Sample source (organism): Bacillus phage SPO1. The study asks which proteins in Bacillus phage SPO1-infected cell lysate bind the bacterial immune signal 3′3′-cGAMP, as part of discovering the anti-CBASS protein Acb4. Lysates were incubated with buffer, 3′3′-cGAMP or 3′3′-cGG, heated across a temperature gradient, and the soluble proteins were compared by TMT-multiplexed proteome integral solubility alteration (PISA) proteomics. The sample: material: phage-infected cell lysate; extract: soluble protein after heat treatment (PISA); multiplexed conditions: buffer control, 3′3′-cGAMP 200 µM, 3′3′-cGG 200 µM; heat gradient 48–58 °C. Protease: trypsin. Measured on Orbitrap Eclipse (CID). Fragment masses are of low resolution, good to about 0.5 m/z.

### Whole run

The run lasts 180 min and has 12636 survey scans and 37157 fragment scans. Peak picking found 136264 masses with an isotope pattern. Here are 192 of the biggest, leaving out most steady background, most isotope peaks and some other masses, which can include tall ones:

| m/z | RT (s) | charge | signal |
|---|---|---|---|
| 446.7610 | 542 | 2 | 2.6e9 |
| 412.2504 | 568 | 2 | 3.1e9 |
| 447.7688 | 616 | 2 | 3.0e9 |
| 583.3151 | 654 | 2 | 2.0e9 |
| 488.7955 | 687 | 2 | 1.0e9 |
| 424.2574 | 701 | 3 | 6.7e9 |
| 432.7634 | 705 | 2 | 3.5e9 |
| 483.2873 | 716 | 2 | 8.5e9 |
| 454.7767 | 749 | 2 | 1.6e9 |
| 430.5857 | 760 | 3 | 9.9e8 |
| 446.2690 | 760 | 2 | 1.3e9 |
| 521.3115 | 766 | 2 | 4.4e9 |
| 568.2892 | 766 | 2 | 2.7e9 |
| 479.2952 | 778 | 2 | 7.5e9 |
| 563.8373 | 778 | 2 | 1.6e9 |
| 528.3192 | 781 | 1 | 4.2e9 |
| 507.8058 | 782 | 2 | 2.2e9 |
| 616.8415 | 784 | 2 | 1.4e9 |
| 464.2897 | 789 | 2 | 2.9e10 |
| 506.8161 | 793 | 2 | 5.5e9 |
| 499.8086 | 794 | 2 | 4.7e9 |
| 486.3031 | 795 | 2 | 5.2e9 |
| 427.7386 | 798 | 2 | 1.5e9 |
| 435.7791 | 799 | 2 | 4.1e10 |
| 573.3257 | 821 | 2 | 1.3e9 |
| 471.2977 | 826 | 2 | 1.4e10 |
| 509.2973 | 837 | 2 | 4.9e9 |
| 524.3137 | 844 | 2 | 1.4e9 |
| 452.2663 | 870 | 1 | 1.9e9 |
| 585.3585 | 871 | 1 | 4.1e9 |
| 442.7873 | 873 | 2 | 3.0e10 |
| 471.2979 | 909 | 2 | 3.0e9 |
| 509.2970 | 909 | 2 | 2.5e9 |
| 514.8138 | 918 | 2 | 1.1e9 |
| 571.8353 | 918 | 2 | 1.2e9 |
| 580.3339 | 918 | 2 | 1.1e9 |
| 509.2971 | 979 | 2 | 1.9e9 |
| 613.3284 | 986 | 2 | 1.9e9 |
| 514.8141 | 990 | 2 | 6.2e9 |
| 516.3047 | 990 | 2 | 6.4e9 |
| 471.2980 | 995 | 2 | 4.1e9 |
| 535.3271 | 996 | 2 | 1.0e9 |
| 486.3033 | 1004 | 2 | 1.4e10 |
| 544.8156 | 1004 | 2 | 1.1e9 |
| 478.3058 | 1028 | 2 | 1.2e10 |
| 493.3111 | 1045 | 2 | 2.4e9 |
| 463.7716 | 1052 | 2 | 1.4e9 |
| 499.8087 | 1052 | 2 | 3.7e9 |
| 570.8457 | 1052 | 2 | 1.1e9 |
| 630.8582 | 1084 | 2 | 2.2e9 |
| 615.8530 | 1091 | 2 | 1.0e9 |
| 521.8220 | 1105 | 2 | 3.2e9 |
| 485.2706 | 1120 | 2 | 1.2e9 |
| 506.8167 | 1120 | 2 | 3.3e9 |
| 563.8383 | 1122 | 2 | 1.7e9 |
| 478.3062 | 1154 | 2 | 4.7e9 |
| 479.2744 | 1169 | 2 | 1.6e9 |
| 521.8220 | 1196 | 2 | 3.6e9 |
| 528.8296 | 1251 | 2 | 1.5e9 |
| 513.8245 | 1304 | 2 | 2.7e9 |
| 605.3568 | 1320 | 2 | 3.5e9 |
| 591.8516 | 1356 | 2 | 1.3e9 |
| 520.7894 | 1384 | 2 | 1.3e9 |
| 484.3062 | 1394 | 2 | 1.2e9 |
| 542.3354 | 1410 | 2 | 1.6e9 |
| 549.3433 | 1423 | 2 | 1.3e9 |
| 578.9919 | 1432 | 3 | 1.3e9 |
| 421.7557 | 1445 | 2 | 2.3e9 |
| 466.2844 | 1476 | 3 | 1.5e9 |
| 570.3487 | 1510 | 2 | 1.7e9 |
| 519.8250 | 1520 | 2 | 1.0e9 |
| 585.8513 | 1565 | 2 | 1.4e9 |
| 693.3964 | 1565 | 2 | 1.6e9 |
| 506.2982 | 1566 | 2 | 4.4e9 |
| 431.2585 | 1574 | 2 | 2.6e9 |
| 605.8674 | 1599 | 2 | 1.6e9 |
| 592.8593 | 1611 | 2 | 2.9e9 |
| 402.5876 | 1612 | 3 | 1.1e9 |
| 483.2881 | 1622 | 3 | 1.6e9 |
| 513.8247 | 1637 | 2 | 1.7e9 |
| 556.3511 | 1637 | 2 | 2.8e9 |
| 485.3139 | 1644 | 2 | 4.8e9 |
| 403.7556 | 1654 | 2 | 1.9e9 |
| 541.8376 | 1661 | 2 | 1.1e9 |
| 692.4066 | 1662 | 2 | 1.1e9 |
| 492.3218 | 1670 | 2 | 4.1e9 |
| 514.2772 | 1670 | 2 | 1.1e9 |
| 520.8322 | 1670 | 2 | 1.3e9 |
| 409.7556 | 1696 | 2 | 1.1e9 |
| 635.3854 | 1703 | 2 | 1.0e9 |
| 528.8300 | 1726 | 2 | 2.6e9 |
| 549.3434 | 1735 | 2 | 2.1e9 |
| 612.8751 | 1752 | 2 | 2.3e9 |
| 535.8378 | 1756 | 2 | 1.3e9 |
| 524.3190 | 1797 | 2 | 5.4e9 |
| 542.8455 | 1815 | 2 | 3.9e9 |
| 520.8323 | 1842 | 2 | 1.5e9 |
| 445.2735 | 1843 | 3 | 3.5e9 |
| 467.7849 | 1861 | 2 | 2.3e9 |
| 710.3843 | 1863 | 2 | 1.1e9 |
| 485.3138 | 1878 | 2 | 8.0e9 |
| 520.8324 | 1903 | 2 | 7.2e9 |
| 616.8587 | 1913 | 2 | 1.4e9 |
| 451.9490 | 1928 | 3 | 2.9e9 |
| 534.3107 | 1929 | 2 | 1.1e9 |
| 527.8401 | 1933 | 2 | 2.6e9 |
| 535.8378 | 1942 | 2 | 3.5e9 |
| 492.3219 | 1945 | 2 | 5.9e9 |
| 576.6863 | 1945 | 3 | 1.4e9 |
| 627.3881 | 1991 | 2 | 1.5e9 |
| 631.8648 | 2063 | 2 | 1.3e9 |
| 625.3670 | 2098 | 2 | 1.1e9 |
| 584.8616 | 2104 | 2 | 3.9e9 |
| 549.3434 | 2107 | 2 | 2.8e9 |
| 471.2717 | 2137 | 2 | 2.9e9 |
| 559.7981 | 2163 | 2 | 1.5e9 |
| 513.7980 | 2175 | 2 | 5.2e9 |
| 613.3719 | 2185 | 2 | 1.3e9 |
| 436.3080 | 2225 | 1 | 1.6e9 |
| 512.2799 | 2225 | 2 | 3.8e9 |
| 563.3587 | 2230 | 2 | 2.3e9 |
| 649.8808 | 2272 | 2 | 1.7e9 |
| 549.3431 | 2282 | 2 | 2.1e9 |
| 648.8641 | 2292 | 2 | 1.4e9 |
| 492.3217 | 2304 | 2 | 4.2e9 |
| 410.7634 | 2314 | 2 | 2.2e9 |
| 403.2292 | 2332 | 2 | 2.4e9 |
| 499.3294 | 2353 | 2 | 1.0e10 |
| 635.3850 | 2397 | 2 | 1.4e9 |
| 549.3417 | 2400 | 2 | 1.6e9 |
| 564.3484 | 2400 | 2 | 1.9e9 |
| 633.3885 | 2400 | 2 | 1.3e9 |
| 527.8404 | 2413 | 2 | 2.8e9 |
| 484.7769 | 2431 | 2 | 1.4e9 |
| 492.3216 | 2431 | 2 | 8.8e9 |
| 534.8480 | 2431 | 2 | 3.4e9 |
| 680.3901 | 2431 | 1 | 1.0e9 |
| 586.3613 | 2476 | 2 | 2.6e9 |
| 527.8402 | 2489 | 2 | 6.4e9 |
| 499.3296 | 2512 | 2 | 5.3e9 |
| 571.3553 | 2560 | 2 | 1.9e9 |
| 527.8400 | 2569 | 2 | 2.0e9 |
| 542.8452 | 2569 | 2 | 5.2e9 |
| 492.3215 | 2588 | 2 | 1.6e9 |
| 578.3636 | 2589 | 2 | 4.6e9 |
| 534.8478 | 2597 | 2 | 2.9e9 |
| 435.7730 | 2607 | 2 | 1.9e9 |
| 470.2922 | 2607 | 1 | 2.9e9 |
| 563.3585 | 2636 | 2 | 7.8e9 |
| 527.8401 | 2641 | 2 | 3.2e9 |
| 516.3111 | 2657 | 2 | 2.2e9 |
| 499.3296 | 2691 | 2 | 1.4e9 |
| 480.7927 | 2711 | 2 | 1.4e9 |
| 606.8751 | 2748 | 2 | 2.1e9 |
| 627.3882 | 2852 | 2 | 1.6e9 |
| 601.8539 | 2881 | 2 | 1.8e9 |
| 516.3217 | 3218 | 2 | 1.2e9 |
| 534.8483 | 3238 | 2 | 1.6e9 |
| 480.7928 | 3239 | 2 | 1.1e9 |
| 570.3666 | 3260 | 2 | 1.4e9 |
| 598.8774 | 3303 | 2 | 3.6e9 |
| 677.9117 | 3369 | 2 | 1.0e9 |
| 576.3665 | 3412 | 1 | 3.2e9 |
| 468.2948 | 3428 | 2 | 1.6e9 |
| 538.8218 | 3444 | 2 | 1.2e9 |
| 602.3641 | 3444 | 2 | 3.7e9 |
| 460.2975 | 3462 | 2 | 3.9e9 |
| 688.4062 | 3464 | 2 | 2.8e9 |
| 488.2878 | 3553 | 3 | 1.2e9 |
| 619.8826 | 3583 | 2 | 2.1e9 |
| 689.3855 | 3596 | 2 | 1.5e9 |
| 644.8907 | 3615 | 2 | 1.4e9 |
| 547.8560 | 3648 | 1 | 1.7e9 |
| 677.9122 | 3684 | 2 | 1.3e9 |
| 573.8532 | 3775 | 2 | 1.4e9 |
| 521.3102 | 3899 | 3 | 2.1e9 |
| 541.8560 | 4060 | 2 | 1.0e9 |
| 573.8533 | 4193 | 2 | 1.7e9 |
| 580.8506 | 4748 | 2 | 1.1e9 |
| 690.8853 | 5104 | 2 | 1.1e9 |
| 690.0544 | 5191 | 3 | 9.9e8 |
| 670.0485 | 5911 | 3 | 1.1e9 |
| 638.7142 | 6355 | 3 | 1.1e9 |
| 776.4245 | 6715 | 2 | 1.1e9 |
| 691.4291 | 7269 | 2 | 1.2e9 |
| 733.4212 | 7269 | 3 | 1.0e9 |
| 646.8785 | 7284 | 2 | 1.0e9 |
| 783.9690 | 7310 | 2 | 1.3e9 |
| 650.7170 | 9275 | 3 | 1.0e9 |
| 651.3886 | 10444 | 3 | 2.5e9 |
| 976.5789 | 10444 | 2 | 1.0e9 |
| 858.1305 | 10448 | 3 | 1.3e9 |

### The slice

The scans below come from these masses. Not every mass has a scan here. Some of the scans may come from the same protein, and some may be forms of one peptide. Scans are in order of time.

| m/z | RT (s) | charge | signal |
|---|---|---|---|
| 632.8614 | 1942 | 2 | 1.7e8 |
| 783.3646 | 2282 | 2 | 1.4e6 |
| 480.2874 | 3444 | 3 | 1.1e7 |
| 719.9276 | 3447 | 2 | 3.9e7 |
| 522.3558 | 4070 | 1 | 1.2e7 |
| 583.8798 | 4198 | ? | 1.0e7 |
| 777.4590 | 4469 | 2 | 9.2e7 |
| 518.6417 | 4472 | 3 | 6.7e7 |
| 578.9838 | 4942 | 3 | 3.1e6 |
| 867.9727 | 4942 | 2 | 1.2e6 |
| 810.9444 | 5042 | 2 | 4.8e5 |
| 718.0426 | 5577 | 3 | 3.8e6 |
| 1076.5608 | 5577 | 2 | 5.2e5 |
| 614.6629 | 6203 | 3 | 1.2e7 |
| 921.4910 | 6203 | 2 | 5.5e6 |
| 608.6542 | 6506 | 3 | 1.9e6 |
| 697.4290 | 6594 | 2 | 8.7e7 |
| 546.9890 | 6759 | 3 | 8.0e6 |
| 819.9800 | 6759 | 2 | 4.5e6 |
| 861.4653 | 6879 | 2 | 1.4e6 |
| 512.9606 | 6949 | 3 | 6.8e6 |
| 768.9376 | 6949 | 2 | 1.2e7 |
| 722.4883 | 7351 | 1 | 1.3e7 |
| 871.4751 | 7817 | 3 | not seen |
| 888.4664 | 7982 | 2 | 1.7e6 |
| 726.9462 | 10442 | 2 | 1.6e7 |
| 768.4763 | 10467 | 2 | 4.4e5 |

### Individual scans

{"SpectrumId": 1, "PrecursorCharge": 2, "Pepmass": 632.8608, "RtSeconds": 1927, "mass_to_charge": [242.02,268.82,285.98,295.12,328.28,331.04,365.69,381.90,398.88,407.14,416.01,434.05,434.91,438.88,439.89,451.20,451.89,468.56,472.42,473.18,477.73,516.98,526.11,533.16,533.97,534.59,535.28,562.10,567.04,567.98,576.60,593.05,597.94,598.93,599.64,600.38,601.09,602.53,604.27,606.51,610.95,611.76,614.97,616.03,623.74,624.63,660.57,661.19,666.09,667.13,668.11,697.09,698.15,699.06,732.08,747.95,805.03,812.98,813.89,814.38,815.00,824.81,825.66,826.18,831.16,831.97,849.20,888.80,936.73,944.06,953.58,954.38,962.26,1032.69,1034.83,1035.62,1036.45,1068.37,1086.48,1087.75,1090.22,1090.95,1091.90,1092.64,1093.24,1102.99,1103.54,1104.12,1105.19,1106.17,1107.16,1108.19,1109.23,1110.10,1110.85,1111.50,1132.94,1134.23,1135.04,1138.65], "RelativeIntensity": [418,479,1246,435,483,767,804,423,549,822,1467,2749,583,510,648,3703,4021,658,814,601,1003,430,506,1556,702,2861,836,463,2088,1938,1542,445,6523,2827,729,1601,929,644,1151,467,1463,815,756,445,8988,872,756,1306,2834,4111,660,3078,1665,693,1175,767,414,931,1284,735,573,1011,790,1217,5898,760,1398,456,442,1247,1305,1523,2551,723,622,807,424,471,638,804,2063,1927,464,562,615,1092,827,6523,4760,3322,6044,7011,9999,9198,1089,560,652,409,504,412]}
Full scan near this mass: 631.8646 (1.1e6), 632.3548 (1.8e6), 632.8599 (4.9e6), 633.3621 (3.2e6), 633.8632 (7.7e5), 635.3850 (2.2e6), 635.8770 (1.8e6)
Proposed peptide: (+304.21)-EVQSTLQR (firm)
Matched peaks: y2-NH3 = 285.98 | y3 = 416.01 | b1 = 434.05 | b1+i = 434.91 | y4 = 516.98 | b2 = 533.16 | b2+i = 533.97 | y5 = 604.27 | parent-H2O(2+) = 623.74 | b3 = 661.19 | y6 = 732.08 | y7 = 831.16 | y7+i = 831.97 | b5 = 849.20 | b6 = 962.26 | b7 = 1090.22

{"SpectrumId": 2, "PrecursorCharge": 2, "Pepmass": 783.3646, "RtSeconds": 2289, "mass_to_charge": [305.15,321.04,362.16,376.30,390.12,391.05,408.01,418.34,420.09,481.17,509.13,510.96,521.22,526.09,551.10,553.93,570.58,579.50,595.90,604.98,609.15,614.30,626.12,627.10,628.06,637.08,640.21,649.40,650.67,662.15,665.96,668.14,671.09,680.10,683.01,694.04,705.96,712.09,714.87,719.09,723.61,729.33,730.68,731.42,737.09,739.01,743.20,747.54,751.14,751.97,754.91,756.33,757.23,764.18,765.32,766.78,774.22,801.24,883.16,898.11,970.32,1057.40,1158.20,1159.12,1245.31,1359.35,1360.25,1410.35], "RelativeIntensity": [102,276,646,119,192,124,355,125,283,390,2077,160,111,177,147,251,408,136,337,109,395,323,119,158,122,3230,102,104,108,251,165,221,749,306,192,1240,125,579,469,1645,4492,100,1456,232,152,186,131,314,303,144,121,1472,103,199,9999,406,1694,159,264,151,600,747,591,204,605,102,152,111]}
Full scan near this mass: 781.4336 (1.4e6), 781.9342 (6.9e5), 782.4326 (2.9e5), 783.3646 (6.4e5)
Proposed peptide: (+304.21)-DTFNTSSTSNST (firm)
Matched peaks: y3 = 321.04 | y4 = 408.01 | b1 = 420.09 | y5 = 509.13 | b3 = 668.14 | b4-NH3 = 765.32 | parent-H2O(2+) = 774.22 | b5 = 883.16 | b6 = 970.32 | b7 = 1057.40 | b9 = 1245.31

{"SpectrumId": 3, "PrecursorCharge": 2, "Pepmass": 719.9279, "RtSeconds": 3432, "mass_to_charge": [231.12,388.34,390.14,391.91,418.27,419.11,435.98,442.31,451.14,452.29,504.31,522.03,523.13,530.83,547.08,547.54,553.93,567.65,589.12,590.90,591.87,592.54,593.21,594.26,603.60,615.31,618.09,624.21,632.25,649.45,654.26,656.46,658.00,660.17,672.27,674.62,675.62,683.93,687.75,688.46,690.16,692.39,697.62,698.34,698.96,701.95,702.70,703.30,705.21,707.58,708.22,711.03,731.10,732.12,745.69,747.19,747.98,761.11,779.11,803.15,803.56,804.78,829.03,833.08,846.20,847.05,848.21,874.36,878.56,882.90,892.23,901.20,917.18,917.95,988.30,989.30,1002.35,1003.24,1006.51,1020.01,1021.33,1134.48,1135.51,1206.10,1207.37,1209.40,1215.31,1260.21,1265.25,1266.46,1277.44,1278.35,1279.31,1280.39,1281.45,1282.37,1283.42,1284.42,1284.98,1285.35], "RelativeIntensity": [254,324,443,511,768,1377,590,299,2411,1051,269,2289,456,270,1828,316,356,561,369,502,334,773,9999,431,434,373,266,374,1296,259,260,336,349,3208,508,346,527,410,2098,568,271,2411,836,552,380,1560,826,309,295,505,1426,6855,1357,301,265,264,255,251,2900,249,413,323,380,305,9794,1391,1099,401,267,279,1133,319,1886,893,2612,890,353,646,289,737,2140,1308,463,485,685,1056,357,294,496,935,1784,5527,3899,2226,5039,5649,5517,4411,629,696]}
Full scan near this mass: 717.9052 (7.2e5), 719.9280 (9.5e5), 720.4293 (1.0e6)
Proposed peptide: (+304.21)-NQLADAAK(+304.21) (firm)
Matched peaks: b1 = 419.11 | y1 = 451.14 | y2 = 522.03 | y2+i = 523.13 | b2 = 547.08 | y3 = 593.21 | y3+i = 594.26 | a3 = 632.25 | b3 = 660.17 | y4-H2O = 690.16 | y4 = 708.22 | parent-H2O(2+) = 711.03 | b4 = 731.10 | b4+i = 732.12 | y5 = 779.11 | b5 = 846.20 | b5+i = 847.05 | y6-H2O = 874.36 | y6 = 892.23 | b6 = 917.18 | b7 = 988.30 | b7+i = 989.30 | y7-H2O = 1002.35

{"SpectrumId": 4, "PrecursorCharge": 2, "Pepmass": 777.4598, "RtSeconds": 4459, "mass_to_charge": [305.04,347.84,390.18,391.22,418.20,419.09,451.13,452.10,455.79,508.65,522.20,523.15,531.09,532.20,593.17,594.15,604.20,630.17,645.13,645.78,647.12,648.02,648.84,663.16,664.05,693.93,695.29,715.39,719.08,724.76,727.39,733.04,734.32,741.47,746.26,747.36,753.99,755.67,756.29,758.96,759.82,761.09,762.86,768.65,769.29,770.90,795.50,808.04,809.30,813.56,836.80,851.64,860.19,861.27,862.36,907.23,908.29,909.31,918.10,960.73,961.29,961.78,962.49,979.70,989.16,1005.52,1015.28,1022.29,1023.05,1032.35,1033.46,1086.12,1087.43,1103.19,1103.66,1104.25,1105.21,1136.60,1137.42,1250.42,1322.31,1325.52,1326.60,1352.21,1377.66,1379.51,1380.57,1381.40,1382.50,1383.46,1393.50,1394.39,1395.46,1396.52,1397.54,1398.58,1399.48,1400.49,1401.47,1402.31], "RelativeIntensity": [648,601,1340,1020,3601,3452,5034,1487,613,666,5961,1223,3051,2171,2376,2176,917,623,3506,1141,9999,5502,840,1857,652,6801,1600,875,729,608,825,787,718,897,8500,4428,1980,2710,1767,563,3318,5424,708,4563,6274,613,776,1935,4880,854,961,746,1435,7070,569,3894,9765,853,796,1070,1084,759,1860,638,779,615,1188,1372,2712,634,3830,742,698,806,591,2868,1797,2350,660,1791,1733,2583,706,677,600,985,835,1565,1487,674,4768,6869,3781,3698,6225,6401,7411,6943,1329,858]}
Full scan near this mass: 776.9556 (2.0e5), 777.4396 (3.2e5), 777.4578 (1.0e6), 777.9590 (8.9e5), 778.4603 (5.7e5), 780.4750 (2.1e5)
Proposed peptide: (+304.21)-NLDVNTAAK(+304.21) (firm)
Matched peaks: y1 = 451.13 | y1+i = 452.10 | y2 = 522.20 | y2+i = 523.15 | b2 = 532.20 | y3 = 593.17 | b3-NH3 = 630.17 | b3 = 647.12 | b3+i = 648.02 | b4 = 746.26 | b4+i = 747.36 | parent-H2O(2+) = 768.65 | parent-NH3(2+) = 769.29 | b5 = 860.19 | y6 = 907.23 | b6 = 961.29 | y7-NH3 = 1005.52 | y7 = 1022.29 | b7 = 1032.35

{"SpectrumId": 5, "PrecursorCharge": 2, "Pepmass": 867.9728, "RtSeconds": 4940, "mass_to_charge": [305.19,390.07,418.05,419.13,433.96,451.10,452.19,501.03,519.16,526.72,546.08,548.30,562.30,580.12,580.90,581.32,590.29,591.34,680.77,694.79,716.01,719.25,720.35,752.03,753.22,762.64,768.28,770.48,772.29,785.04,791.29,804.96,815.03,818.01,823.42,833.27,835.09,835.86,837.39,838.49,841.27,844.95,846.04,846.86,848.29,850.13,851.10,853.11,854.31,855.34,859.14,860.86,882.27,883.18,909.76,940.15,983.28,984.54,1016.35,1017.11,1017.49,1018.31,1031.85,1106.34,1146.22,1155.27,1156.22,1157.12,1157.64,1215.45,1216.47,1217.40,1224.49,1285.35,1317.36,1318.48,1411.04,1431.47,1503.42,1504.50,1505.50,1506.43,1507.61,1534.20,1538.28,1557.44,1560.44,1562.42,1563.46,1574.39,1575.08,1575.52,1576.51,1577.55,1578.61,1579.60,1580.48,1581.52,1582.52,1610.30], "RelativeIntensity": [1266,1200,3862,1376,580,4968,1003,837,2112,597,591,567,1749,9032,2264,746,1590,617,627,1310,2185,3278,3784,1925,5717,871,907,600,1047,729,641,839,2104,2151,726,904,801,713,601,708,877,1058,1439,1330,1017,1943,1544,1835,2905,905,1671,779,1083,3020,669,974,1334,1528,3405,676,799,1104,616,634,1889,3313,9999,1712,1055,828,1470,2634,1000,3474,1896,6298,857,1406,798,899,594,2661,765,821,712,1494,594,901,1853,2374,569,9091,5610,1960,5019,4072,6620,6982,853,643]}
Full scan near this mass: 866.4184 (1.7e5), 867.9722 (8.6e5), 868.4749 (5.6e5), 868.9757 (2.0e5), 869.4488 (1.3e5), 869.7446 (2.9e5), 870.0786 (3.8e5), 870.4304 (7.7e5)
Proposed peptide: (+304.21)-LTAEYTGDEK(+304.21) (firm)
Matched peaks: a1 = 390.07 | b1 = 418.05 | b1+i = 419.13 | y1 = 451.10 | y1+i = 452.19 | b2 = 519.16 | a3 or y2-H2O = 562.30 | y2 = 580.12 | b3 = 590.29 | b3+i = 591.34 | b4 = 719.25 | a5 = 854.31 | b5 = 882.27 | b6 = 983.28 | y6 = 1016.35 | b8 = 1155.27 | y8 = 1216.47 | y9 = 1317.36

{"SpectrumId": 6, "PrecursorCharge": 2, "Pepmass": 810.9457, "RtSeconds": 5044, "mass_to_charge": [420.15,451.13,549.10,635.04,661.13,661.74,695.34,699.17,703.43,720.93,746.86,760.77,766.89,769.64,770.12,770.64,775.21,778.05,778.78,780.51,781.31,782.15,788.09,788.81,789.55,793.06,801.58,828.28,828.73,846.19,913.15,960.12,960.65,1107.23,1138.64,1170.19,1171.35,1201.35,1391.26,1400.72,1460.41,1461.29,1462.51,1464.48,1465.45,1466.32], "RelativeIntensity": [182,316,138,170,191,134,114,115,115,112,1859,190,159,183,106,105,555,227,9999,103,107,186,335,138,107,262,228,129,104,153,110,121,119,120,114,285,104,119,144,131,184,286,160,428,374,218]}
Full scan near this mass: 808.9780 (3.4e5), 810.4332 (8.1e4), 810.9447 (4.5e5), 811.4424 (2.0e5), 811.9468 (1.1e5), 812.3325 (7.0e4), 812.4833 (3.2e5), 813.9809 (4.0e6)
Proposed peptide: (+304.21)-DELIM(+15.99)TM(+15.99)K(+304.21) (tentative)
Matched peaks: y1 = 451.13 | b4 = 775.21 | b7 = 1170.19 | b7+i = 1171.35

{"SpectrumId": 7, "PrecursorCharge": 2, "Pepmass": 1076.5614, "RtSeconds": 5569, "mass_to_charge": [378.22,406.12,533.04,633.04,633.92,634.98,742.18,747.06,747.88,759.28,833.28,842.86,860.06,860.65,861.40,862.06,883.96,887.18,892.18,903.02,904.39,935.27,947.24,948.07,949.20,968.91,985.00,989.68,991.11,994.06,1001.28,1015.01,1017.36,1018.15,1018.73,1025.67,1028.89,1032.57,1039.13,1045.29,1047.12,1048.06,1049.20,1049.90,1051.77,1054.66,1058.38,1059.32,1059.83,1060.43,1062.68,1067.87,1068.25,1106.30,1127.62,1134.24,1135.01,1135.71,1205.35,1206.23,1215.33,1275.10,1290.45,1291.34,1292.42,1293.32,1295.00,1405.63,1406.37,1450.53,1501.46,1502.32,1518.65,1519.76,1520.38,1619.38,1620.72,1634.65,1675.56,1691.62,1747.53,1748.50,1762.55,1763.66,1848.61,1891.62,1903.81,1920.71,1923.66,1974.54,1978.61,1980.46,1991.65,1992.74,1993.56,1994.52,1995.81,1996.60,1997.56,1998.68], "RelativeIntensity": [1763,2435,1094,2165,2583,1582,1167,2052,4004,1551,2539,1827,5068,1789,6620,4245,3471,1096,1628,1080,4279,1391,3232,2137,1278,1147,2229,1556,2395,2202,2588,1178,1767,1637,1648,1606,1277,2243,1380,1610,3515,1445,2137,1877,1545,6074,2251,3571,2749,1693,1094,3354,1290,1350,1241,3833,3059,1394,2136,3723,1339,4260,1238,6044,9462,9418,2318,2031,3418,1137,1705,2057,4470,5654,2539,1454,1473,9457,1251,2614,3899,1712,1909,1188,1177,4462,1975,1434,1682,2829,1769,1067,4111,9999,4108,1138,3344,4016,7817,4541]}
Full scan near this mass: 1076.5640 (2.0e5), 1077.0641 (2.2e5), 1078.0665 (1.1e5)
Proposed peptide: (+304.21)-TINNLSASGENLTAAESR (firm)
Matched peaks: a1 = 378.22 | b1 = 406.12 | y5 = 533.04 | b3 = 633.04 | y6 = 633.92 | y7 or b4 = 747.06 | y8 = 861.40 | b6 = 947.24 | b6+i = 948.07 | b7-NH3 = 1001.28 | y10 = 1047.12 | y10+i = 1048.06 | y11 = 1134.24 | y12 = 1205.35 | b10 = 1291.34 | y13 = 1292.42 | y13+i = 1293.32 | y14 or b11 = 1405.63 | b12 = 1518.65 | y15 = 1519.76

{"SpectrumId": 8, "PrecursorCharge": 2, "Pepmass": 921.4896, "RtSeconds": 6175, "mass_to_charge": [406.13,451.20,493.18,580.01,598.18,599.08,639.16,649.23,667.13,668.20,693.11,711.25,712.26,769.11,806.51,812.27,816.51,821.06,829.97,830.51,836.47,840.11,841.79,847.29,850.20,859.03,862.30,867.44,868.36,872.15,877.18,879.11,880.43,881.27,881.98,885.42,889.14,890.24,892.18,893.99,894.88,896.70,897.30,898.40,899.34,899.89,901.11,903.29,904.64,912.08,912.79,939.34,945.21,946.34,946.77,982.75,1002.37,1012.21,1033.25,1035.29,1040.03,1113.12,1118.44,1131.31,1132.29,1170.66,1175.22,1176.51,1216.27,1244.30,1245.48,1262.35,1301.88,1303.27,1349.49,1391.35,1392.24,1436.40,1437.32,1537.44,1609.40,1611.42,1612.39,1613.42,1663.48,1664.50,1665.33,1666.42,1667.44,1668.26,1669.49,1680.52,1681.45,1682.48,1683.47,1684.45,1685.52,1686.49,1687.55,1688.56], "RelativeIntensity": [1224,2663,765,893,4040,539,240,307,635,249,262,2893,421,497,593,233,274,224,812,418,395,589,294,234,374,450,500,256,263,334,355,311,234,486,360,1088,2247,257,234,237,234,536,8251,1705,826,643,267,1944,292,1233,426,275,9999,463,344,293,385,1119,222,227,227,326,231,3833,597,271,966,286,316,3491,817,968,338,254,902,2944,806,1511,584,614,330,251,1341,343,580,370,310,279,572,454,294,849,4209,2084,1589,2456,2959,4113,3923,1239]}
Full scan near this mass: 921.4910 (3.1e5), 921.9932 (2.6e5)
Proposed peptide: (+304.21)-TSSSYDGEIFK(+304.21) (firm)
Matched peaks: b1 = 406.13 | y1 = 451.20 | b2 = 493.18 | b3 = 580.01 | y2 = 598.18 | y2+i = 599.08 | a4 = 639.16 | b4-H2O = 649.23 | b4 = 667.13 | b4+i = 668.20 | y3 = 711.25 | y3+i = 712.26 | b5-H2O = 812.27 | b5 = 829.97 | y5 = 897.30 | y5+i = 898.40 | parent-H2O(2+) = 912.08 | b6 = 945.21 | b6+i = 946.34 | b7 = 1002.37 | y6 = 1012.21 | b8 = 1131.31 | b8+i = 1132.29 | y7 = 1175.22 | b9 = 1244.30 | b9+i = 1245.48 | y8 = 1262.35 | y9 = 1349.49 | b10 = 1391.35 | b10+i = 1392.24 | y10 = 1436.40 | y10+i = 1437.32

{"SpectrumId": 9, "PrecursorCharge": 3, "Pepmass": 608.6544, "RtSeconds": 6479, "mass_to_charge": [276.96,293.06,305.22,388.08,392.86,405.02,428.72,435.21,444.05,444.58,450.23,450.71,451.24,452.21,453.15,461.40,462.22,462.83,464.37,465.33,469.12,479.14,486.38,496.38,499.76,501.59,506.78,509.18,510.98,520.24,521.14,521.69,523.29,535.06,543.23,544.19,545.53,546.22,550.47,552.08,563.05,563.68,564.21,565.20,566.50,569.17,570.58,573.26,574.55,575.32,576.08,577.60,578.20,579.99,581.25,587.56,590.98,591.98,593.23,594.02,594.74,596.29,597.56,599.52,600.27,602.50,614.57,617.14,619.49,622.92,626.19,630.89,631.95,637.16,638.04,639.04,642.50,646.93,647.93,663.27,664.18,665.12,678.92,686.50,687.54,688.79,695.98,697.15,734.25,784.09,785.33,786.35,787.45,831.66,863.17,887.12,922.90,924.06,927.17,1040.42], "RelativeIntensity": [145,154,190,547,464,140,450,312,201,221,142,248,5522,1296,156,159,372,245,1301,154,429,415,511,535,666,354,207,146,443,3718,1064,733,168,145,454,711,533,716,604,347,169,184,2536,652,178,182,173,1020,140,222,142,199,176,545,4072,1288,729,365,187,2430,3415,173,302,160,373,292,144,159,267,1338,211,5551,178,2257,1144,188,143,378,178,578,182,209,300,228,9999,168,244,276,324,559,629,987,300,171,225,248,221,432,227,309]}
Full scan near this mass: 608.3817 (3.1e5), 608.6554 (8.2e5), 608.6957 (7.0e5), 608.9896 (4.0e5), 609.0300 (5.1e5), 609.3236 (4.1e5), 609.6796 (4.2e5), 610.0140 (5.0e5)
Proposed peptide: (+304.21)-EM(+15.99)GAM(+15.99)ALFGEK(+304.21) (firm)
Matched peaks: y1 = 451.24 | y1+i = 452.21 | b6(2+) = 464.37 | b2 = 581.25 | b8(2+) = 594.74 | b9(2+) = 622.92 | y3 = 637.16 | b10(2+) = 687.54 | b6 = 927.17 | b7 = 1040.42

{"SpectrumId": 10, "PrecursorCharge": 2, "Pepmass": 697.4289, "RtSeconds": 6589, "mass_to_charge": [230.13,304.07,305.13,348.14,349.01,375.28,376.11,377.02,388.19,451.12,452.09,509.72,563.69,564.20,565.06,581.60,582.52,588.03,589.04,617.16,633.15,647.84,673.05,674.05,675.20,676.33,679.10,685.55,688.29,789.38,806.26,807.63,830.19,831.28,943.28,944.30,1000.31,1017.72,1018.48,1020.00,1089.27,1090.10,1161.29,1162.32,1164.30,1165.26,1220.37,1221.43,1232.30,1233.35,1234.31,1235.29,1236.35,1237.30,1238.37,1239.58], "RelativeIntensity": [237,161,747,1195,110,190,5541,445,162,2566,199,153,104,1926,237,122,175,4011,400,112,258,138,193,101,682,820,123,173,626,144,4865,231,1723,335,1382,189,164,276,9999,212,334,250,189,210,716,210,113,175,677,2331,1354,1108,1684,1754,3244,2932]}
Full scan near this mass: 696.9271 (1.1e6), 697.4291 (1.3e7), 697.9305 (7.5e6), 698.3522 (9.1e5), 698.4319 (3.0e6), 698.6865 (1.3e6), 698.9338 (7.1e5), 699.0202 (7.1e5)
Proposed peptide: (+304.21)-APDLELK(+304.21) (fair)
Matched peaks: a1 = 348.14 | b1 = 376.11 | b1+i = 377.02 | y1 = 451.12 | y1+i = 452.09 | y2 = 564.20 | y2+i = 565.06 | b3 = 588.03 | b3+i = 589.04 | y3-H2O = 675.20 | y3-NH3 = 676.33 | parent-H2O(2+) = 688.29 | y4 = 806.26 | b5 = 830.19 | b5+i = 831.28 | b6 = 943.28 | b6+i = 944.30 | y6 = 1018.48

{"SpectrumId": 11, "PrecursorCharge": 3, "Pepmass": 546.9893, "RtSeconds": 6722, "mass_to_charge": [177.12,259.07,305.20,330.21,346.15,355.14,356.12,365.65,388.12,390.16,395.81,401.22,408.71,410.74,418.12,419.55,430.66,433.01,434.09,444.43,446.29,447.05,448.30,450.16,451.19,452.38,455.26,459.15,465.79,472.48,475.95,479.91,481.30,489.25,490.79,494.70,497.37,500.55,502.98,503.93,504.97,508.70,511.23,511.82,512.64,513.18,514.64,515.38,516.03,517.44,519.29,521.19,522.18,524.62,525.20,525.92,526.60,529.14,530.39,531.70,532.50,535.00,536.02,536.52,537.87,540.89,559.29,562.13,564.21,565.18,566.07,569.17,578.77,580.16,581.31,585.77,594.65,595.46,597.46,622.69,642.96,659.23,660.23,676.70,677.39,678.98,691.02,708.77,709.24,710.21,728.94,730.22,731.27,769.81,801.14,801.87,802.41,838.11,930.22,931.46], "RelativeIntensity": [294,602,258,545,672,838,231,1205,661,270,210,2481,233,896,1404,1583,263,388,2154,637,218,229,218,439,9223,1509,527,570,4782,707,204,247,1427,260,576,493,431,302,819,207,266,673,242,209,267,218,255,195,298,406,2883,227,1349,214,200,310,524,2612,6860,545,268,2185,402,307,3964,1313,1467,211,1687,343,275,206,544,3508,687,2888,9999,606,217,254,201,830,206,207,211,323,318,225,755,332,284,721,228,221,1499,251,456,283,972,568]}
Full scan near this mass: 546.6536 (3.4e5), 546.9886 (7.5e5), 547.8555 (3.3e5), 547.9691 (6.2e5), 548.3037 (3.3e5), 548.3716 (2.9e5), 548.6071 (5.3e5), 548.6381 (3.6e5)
Proposed peptide: (+304.21)-ILQAAEEEK(+304.21) (firm)
Matched peaks: y3(2+) = 355.14 | b4(2+) = 365.65 | a1 = 390.16 | b5(2+) = 401.22 | y4-H2O(2+) = 410.74 | b1 = 418.12 | y4(2+) = 419.55 | y1-NH3 = 434.09 | y1 = 451.19 | y1+i = 452.38 | b6(2+) = 465.79 | b2-H2O = 513.18 | b7(2+) = 530.39 | parent-H2O(3+) = 540.89 | y2 = 580.16 | y2+i = 581.31 | b8-H2O(2+) = 585.77 | b8(2+) = 594.65 | b3 = 659.23 | b3+i = 660.23 | y3 = 709.24 | y3+i = 710.21 | b4 = 730.22 | b4+i = 731.27

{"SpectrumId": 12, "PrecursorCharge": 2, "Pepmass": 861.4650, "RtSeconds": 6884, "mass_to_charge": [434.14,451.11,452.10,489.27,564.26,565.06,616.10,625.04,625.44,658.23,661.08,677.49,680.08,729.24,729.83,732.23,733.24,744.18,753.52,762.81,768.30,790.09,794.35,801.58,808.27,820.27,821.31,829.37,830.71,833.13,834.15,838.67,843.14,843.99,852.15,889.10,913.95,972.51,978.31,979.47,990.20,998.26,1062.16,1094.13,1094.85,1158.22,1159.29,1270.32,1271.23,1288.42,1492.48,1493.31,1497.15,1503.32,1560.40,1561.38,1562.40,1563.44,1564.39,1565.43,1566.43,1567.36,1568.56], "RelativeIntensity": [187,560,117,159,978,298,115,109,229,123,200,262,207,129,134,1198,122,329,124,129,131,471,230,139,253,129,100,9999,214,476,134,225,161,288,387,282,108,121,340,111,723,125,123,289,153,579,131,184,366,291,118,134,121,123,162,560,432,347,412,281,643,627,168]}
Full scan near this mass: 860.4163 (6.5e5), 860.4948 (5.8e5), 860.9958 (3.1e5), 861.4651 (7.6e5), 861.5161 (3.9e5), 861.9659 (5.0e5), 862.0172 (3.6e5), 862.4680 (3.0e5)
Proposed peptide: (+304.21)-M(+15.99)YEGLEDLK(+304.21) (fair)
Matched peaks: y1 = 451.11 | y2 = 564.26 | y3-H2O = 661.08 | b3 = 744.18 | y4 = 808.27 | y6 = 978.31 | y6+i = 979.47 | b7 = 1158.22 | b7+i = 1159.29 | b8 = 1271.23

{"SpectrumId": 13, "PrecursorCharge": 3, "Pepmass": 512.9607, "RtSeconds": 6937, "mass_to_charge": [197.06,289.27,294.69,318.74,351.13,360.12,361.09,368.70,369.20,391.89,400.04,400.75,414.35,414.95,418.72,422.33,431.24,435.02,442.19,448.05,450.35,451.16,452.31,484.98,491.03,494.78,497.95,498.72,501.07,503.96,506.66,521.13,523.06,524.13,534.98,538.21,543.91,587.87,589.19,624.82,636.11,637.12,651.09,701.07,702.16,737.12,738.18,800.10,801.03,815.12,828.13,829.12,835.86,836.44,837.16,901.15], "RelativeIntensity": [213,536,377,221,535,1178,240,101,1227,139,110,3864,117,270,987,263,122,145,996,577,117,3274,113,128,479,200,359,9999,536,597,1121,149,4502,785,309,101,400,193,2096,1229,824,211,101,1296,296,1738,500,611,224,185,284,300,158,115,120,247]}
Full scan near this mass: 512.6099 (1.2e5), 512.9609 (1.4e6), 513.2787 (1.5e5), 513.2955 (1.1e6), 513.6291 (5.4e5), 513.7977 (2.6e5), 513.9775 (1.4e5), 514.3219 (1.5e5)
Proposed peptide: (+304.21)-GEPLVTLYANR (firm)
Matched peaks: y5(2+) = 318.74 | y3 = 360.12 | y3+i = 361.09 | y6(2+) = 369.20 | b5(2+) = 400.75 | y7(2+) = 418.72 | b6-H2O(2+) = 442.19 | b6(2+) = 451.16 | b2 = 491.03 | b7-H2O(2+) = 498.72 | parent-H2O(3+) = 506.66 | y4 = 523.06 | y4+i = 524.13 | b8(2+) = 589.19 | b9(2+) = 624.82 | y5 = 636.11 | y5+i = 637.12 | b4 = 701.07 | b4+i = 702.16 | y6 = 737.12 | y6+i = 738.18 | b5 = 800.10 | b5+i = 801.03 | b6 = 901.15

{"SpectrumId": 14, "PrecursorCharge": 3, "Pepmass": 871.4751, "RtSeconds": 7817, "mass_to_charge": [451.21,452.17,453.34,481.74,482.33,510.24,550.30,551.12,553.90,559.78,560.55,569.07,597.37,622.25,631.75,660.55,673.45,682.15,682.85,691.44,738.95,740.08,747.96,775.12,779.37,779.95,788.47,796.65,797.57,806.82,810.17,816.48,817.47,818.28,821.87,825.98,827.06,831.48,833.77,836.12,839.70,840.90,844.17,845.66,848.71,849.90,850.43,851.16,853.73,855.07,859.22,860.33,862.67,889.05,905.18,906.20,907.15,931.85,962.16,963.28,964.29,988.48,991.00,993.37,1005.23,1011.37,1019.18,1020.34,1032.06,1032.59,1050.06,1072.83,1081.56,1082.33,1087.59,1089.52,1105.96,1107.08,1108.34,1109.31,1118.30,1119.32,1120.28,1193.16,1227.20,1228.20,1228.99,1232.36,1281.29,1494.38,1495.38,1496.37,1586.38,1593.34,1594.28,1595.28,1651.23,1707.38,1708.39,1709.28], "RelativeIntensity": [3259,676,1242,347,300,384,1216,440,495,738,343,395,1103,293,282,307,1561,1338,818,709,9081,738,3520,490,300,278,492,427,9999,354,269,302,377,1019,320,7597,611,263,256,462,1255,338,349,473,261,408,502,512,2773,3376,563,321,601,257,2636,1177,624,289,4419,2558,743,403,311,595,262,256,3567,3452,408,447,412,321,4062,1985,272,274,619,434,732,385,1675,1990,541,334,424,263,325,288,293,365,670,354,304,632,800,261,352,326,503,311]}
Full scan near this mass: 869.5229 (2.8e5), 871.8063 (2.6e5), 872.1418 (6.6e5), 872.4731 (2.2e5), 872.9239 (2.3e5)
Proposed peptide: (+304.21)-AM(+15.99)VNEQLSSTIVGGPEEVK(+304.21) (firm)
Matched peaks: y1 = 451.21 | y1+i = 452.17 | y5(2+) = 453.34 | y2 = 550.30 | y2+i = 551.12 | b8(2+) = 597.37 | b10-H2O(2+) = 682.15 | b11-H2O(2+) = 738.95 | b11(2+) = 747.96 | b12(2+) = 797.57 | y13(2+) = 810.17 | b13(2+) = 825.98 | y5 = 905.18 | y5+i = 906.20 | y6 = 962.16 | y6+i = 963.28 | y7 = 1019.18 | b18(2+) = 1081.56 | y8 = 1118.30 | y18(2+) = 1119.32 | b11 = 1494.38

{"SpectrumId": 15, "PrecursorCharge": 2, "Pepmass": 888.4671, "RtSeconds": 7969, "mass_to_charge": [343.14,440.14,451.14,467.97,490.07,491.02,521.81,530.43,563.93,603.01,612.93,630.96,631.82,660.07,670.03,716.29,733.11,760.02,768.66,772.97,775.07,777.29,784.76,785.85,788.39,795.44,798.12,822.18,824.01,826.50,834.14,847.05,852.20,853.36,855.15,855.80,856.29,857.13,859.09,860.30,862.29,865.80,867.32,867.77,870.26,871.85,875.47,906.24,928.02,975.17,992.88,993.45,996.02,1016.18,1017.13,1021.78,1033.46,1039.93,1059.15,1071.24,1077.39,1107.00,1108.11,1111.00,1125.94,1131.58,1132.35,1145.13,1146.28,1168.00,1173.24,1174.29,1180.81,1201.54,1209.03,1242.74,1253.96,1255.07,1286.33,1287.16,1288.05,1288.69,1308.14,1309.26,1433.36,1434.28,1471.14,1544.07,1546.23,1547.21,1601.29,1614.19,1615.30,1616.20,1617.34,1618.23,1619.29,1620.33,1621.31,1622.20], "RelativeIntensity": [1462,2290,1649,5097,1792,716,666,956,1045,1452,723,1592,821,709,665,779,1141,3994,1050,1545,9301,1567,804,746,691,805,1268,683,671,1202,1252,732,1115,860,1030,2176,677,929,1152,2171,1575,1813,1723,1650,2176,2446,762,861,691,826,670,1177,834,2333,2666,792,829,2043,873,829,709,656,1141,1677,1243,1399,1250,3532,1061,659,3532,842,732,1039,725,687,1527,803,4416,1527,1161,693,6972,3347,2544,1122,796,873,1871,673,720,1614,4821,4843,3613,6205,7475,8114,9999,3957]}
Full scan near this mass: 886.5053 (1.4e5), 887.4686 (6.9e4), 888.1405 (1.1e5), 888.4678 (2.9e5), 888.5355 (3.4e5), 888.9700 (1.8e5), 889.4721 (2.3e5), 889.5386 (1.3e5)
Proposed peptide: (+304.21)-YYEENGLIFPAR (good)
Matched peaks: b1 = 467.97 | y4 = 490.07 | y4+i = 491.02 | y5 or a2 = 603.01 | b2-H2O = 612.93 | b2 = 630.96 | b2+i = 631.82 | b3 = 760.02 | a5 = 975.17 | y9 = 1016.18 | y10 = 1145.13 | y10+i = 1146.28 | b7 = 1173.24 | b7+i = 1174.29 | b8 = 1286.33 | b8+i = 1287.16 | b9 = 1433.36 | b9+i = 1434.28

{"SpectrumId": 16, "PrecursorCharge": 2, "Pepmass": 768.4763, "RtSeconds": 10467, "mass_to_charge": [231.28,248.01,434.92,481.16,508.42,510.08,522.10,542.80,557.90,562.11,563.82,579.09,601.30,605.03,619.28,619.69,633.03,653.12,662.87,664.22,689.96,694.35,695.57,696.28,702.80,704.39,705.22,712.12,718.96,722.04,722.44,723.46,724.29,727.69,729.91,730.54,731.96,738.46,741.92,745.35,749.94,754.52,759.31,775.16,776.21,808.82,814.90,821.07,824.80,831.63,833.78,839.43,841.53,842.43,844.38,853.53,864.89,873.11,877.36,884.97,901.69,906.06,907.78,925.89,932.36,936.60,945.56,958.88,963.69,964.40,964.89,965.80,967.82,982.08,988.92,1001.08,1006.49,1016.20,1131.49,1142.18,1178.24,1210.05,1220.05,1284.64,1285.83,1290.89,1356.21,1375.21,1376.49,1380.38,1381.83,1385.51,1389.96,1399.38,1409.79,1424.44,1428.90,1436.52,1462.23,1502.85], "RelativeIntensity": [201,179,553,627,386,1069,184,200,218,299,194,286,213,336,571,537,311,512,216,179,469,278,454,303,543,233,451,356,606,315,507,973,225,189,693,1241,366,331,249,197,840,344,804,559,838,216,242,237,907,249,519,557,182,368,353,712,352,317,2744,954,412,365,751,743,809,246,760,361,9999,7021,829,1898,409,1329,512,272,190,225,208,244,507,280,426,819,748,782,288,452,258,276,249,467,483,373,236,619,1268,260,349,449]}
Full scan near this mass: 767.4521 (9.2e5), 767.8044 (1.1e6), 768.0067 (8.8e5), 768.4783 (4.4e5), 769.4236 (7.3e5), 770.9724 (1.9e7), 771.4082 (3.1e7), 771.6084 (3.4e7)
Proposed peptide: unassigned

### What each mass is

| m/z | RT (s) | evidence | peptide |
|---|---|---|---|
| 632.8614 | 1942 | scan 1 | (+304.21)-EVQSTLQR |
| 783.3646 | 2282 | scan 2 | (+304.21)-DTFNTSSTSNST |
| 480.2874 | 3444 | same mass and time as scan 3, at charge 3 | (+304.21)-NQLADAAK(+304.21) |
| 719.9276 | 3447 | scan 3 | (+304.21)-NQLADAAK(+304.21) |
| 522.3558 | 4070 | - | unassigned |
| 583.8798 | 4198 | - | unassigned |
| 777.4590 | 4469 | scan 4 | (+304.21)-NLDVNTAAK(+304.21) |
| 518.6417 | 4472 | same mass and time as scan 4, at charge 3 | (+304.21)-NLDVNTAAK(+304.21) |
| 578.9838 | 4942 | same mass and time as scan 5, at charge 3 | (+304.21)-LTAEYTGDEK(+304.21) |
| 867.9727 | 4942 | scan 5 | (+304.21)-LTAEYTGDEK(+304.21) |
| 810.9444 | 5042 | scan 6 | (+304.21)-DELIM(+15.99)TM(+15.99)K(+304.21) (only a guess) |
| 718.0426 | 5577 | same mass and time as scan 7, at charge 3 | (+304.21)-TINNLSASGENLTAAESR |
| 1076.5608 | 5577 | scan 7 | (+304.21)-TINNLSASGENLTAAESR |
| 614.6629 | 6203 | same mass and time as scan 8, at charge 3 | (+304.21)-TSSSYDGEIFK(+304.21) |
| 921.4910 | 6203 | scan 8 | (+304.21)-TSSSYDGEIFK(+304.21) |
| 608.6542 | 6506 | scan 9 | (+304.21)-EM(+15.99)GAM(+15.99)ALFGEK(+304.21) |
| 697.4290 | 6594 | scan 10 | (+304.21)-APDLELK(+304.21) (uncertain) |
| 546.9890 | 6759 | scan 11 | (+304.21)-ILQAAEEEK(+304.21) |
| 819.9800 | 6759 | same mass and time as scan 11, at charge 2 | (+304.21)-ILQAAEEEK(+304.21) |
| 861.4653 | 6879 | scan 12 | (+304.21)-M(+15.99)YEGLEDLK(+304.21) (uncertain) |
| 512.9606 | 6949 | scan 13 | (+304.21)-GEPLVTLYANR |
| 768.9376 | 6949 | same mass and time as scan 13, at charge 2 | (+304.21)-GEPLVTLYANR |
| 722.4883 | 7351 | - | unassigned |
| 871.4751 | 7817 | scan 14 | (+304.21)-AM(+15.99)VNEQLSSTIVGGPEEVK(+304.21) |
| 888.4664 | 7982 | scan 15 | (+304.21)-YYEENGLIFPAR |
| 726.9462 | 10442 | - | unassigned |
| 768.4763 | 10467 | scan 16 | unassigned |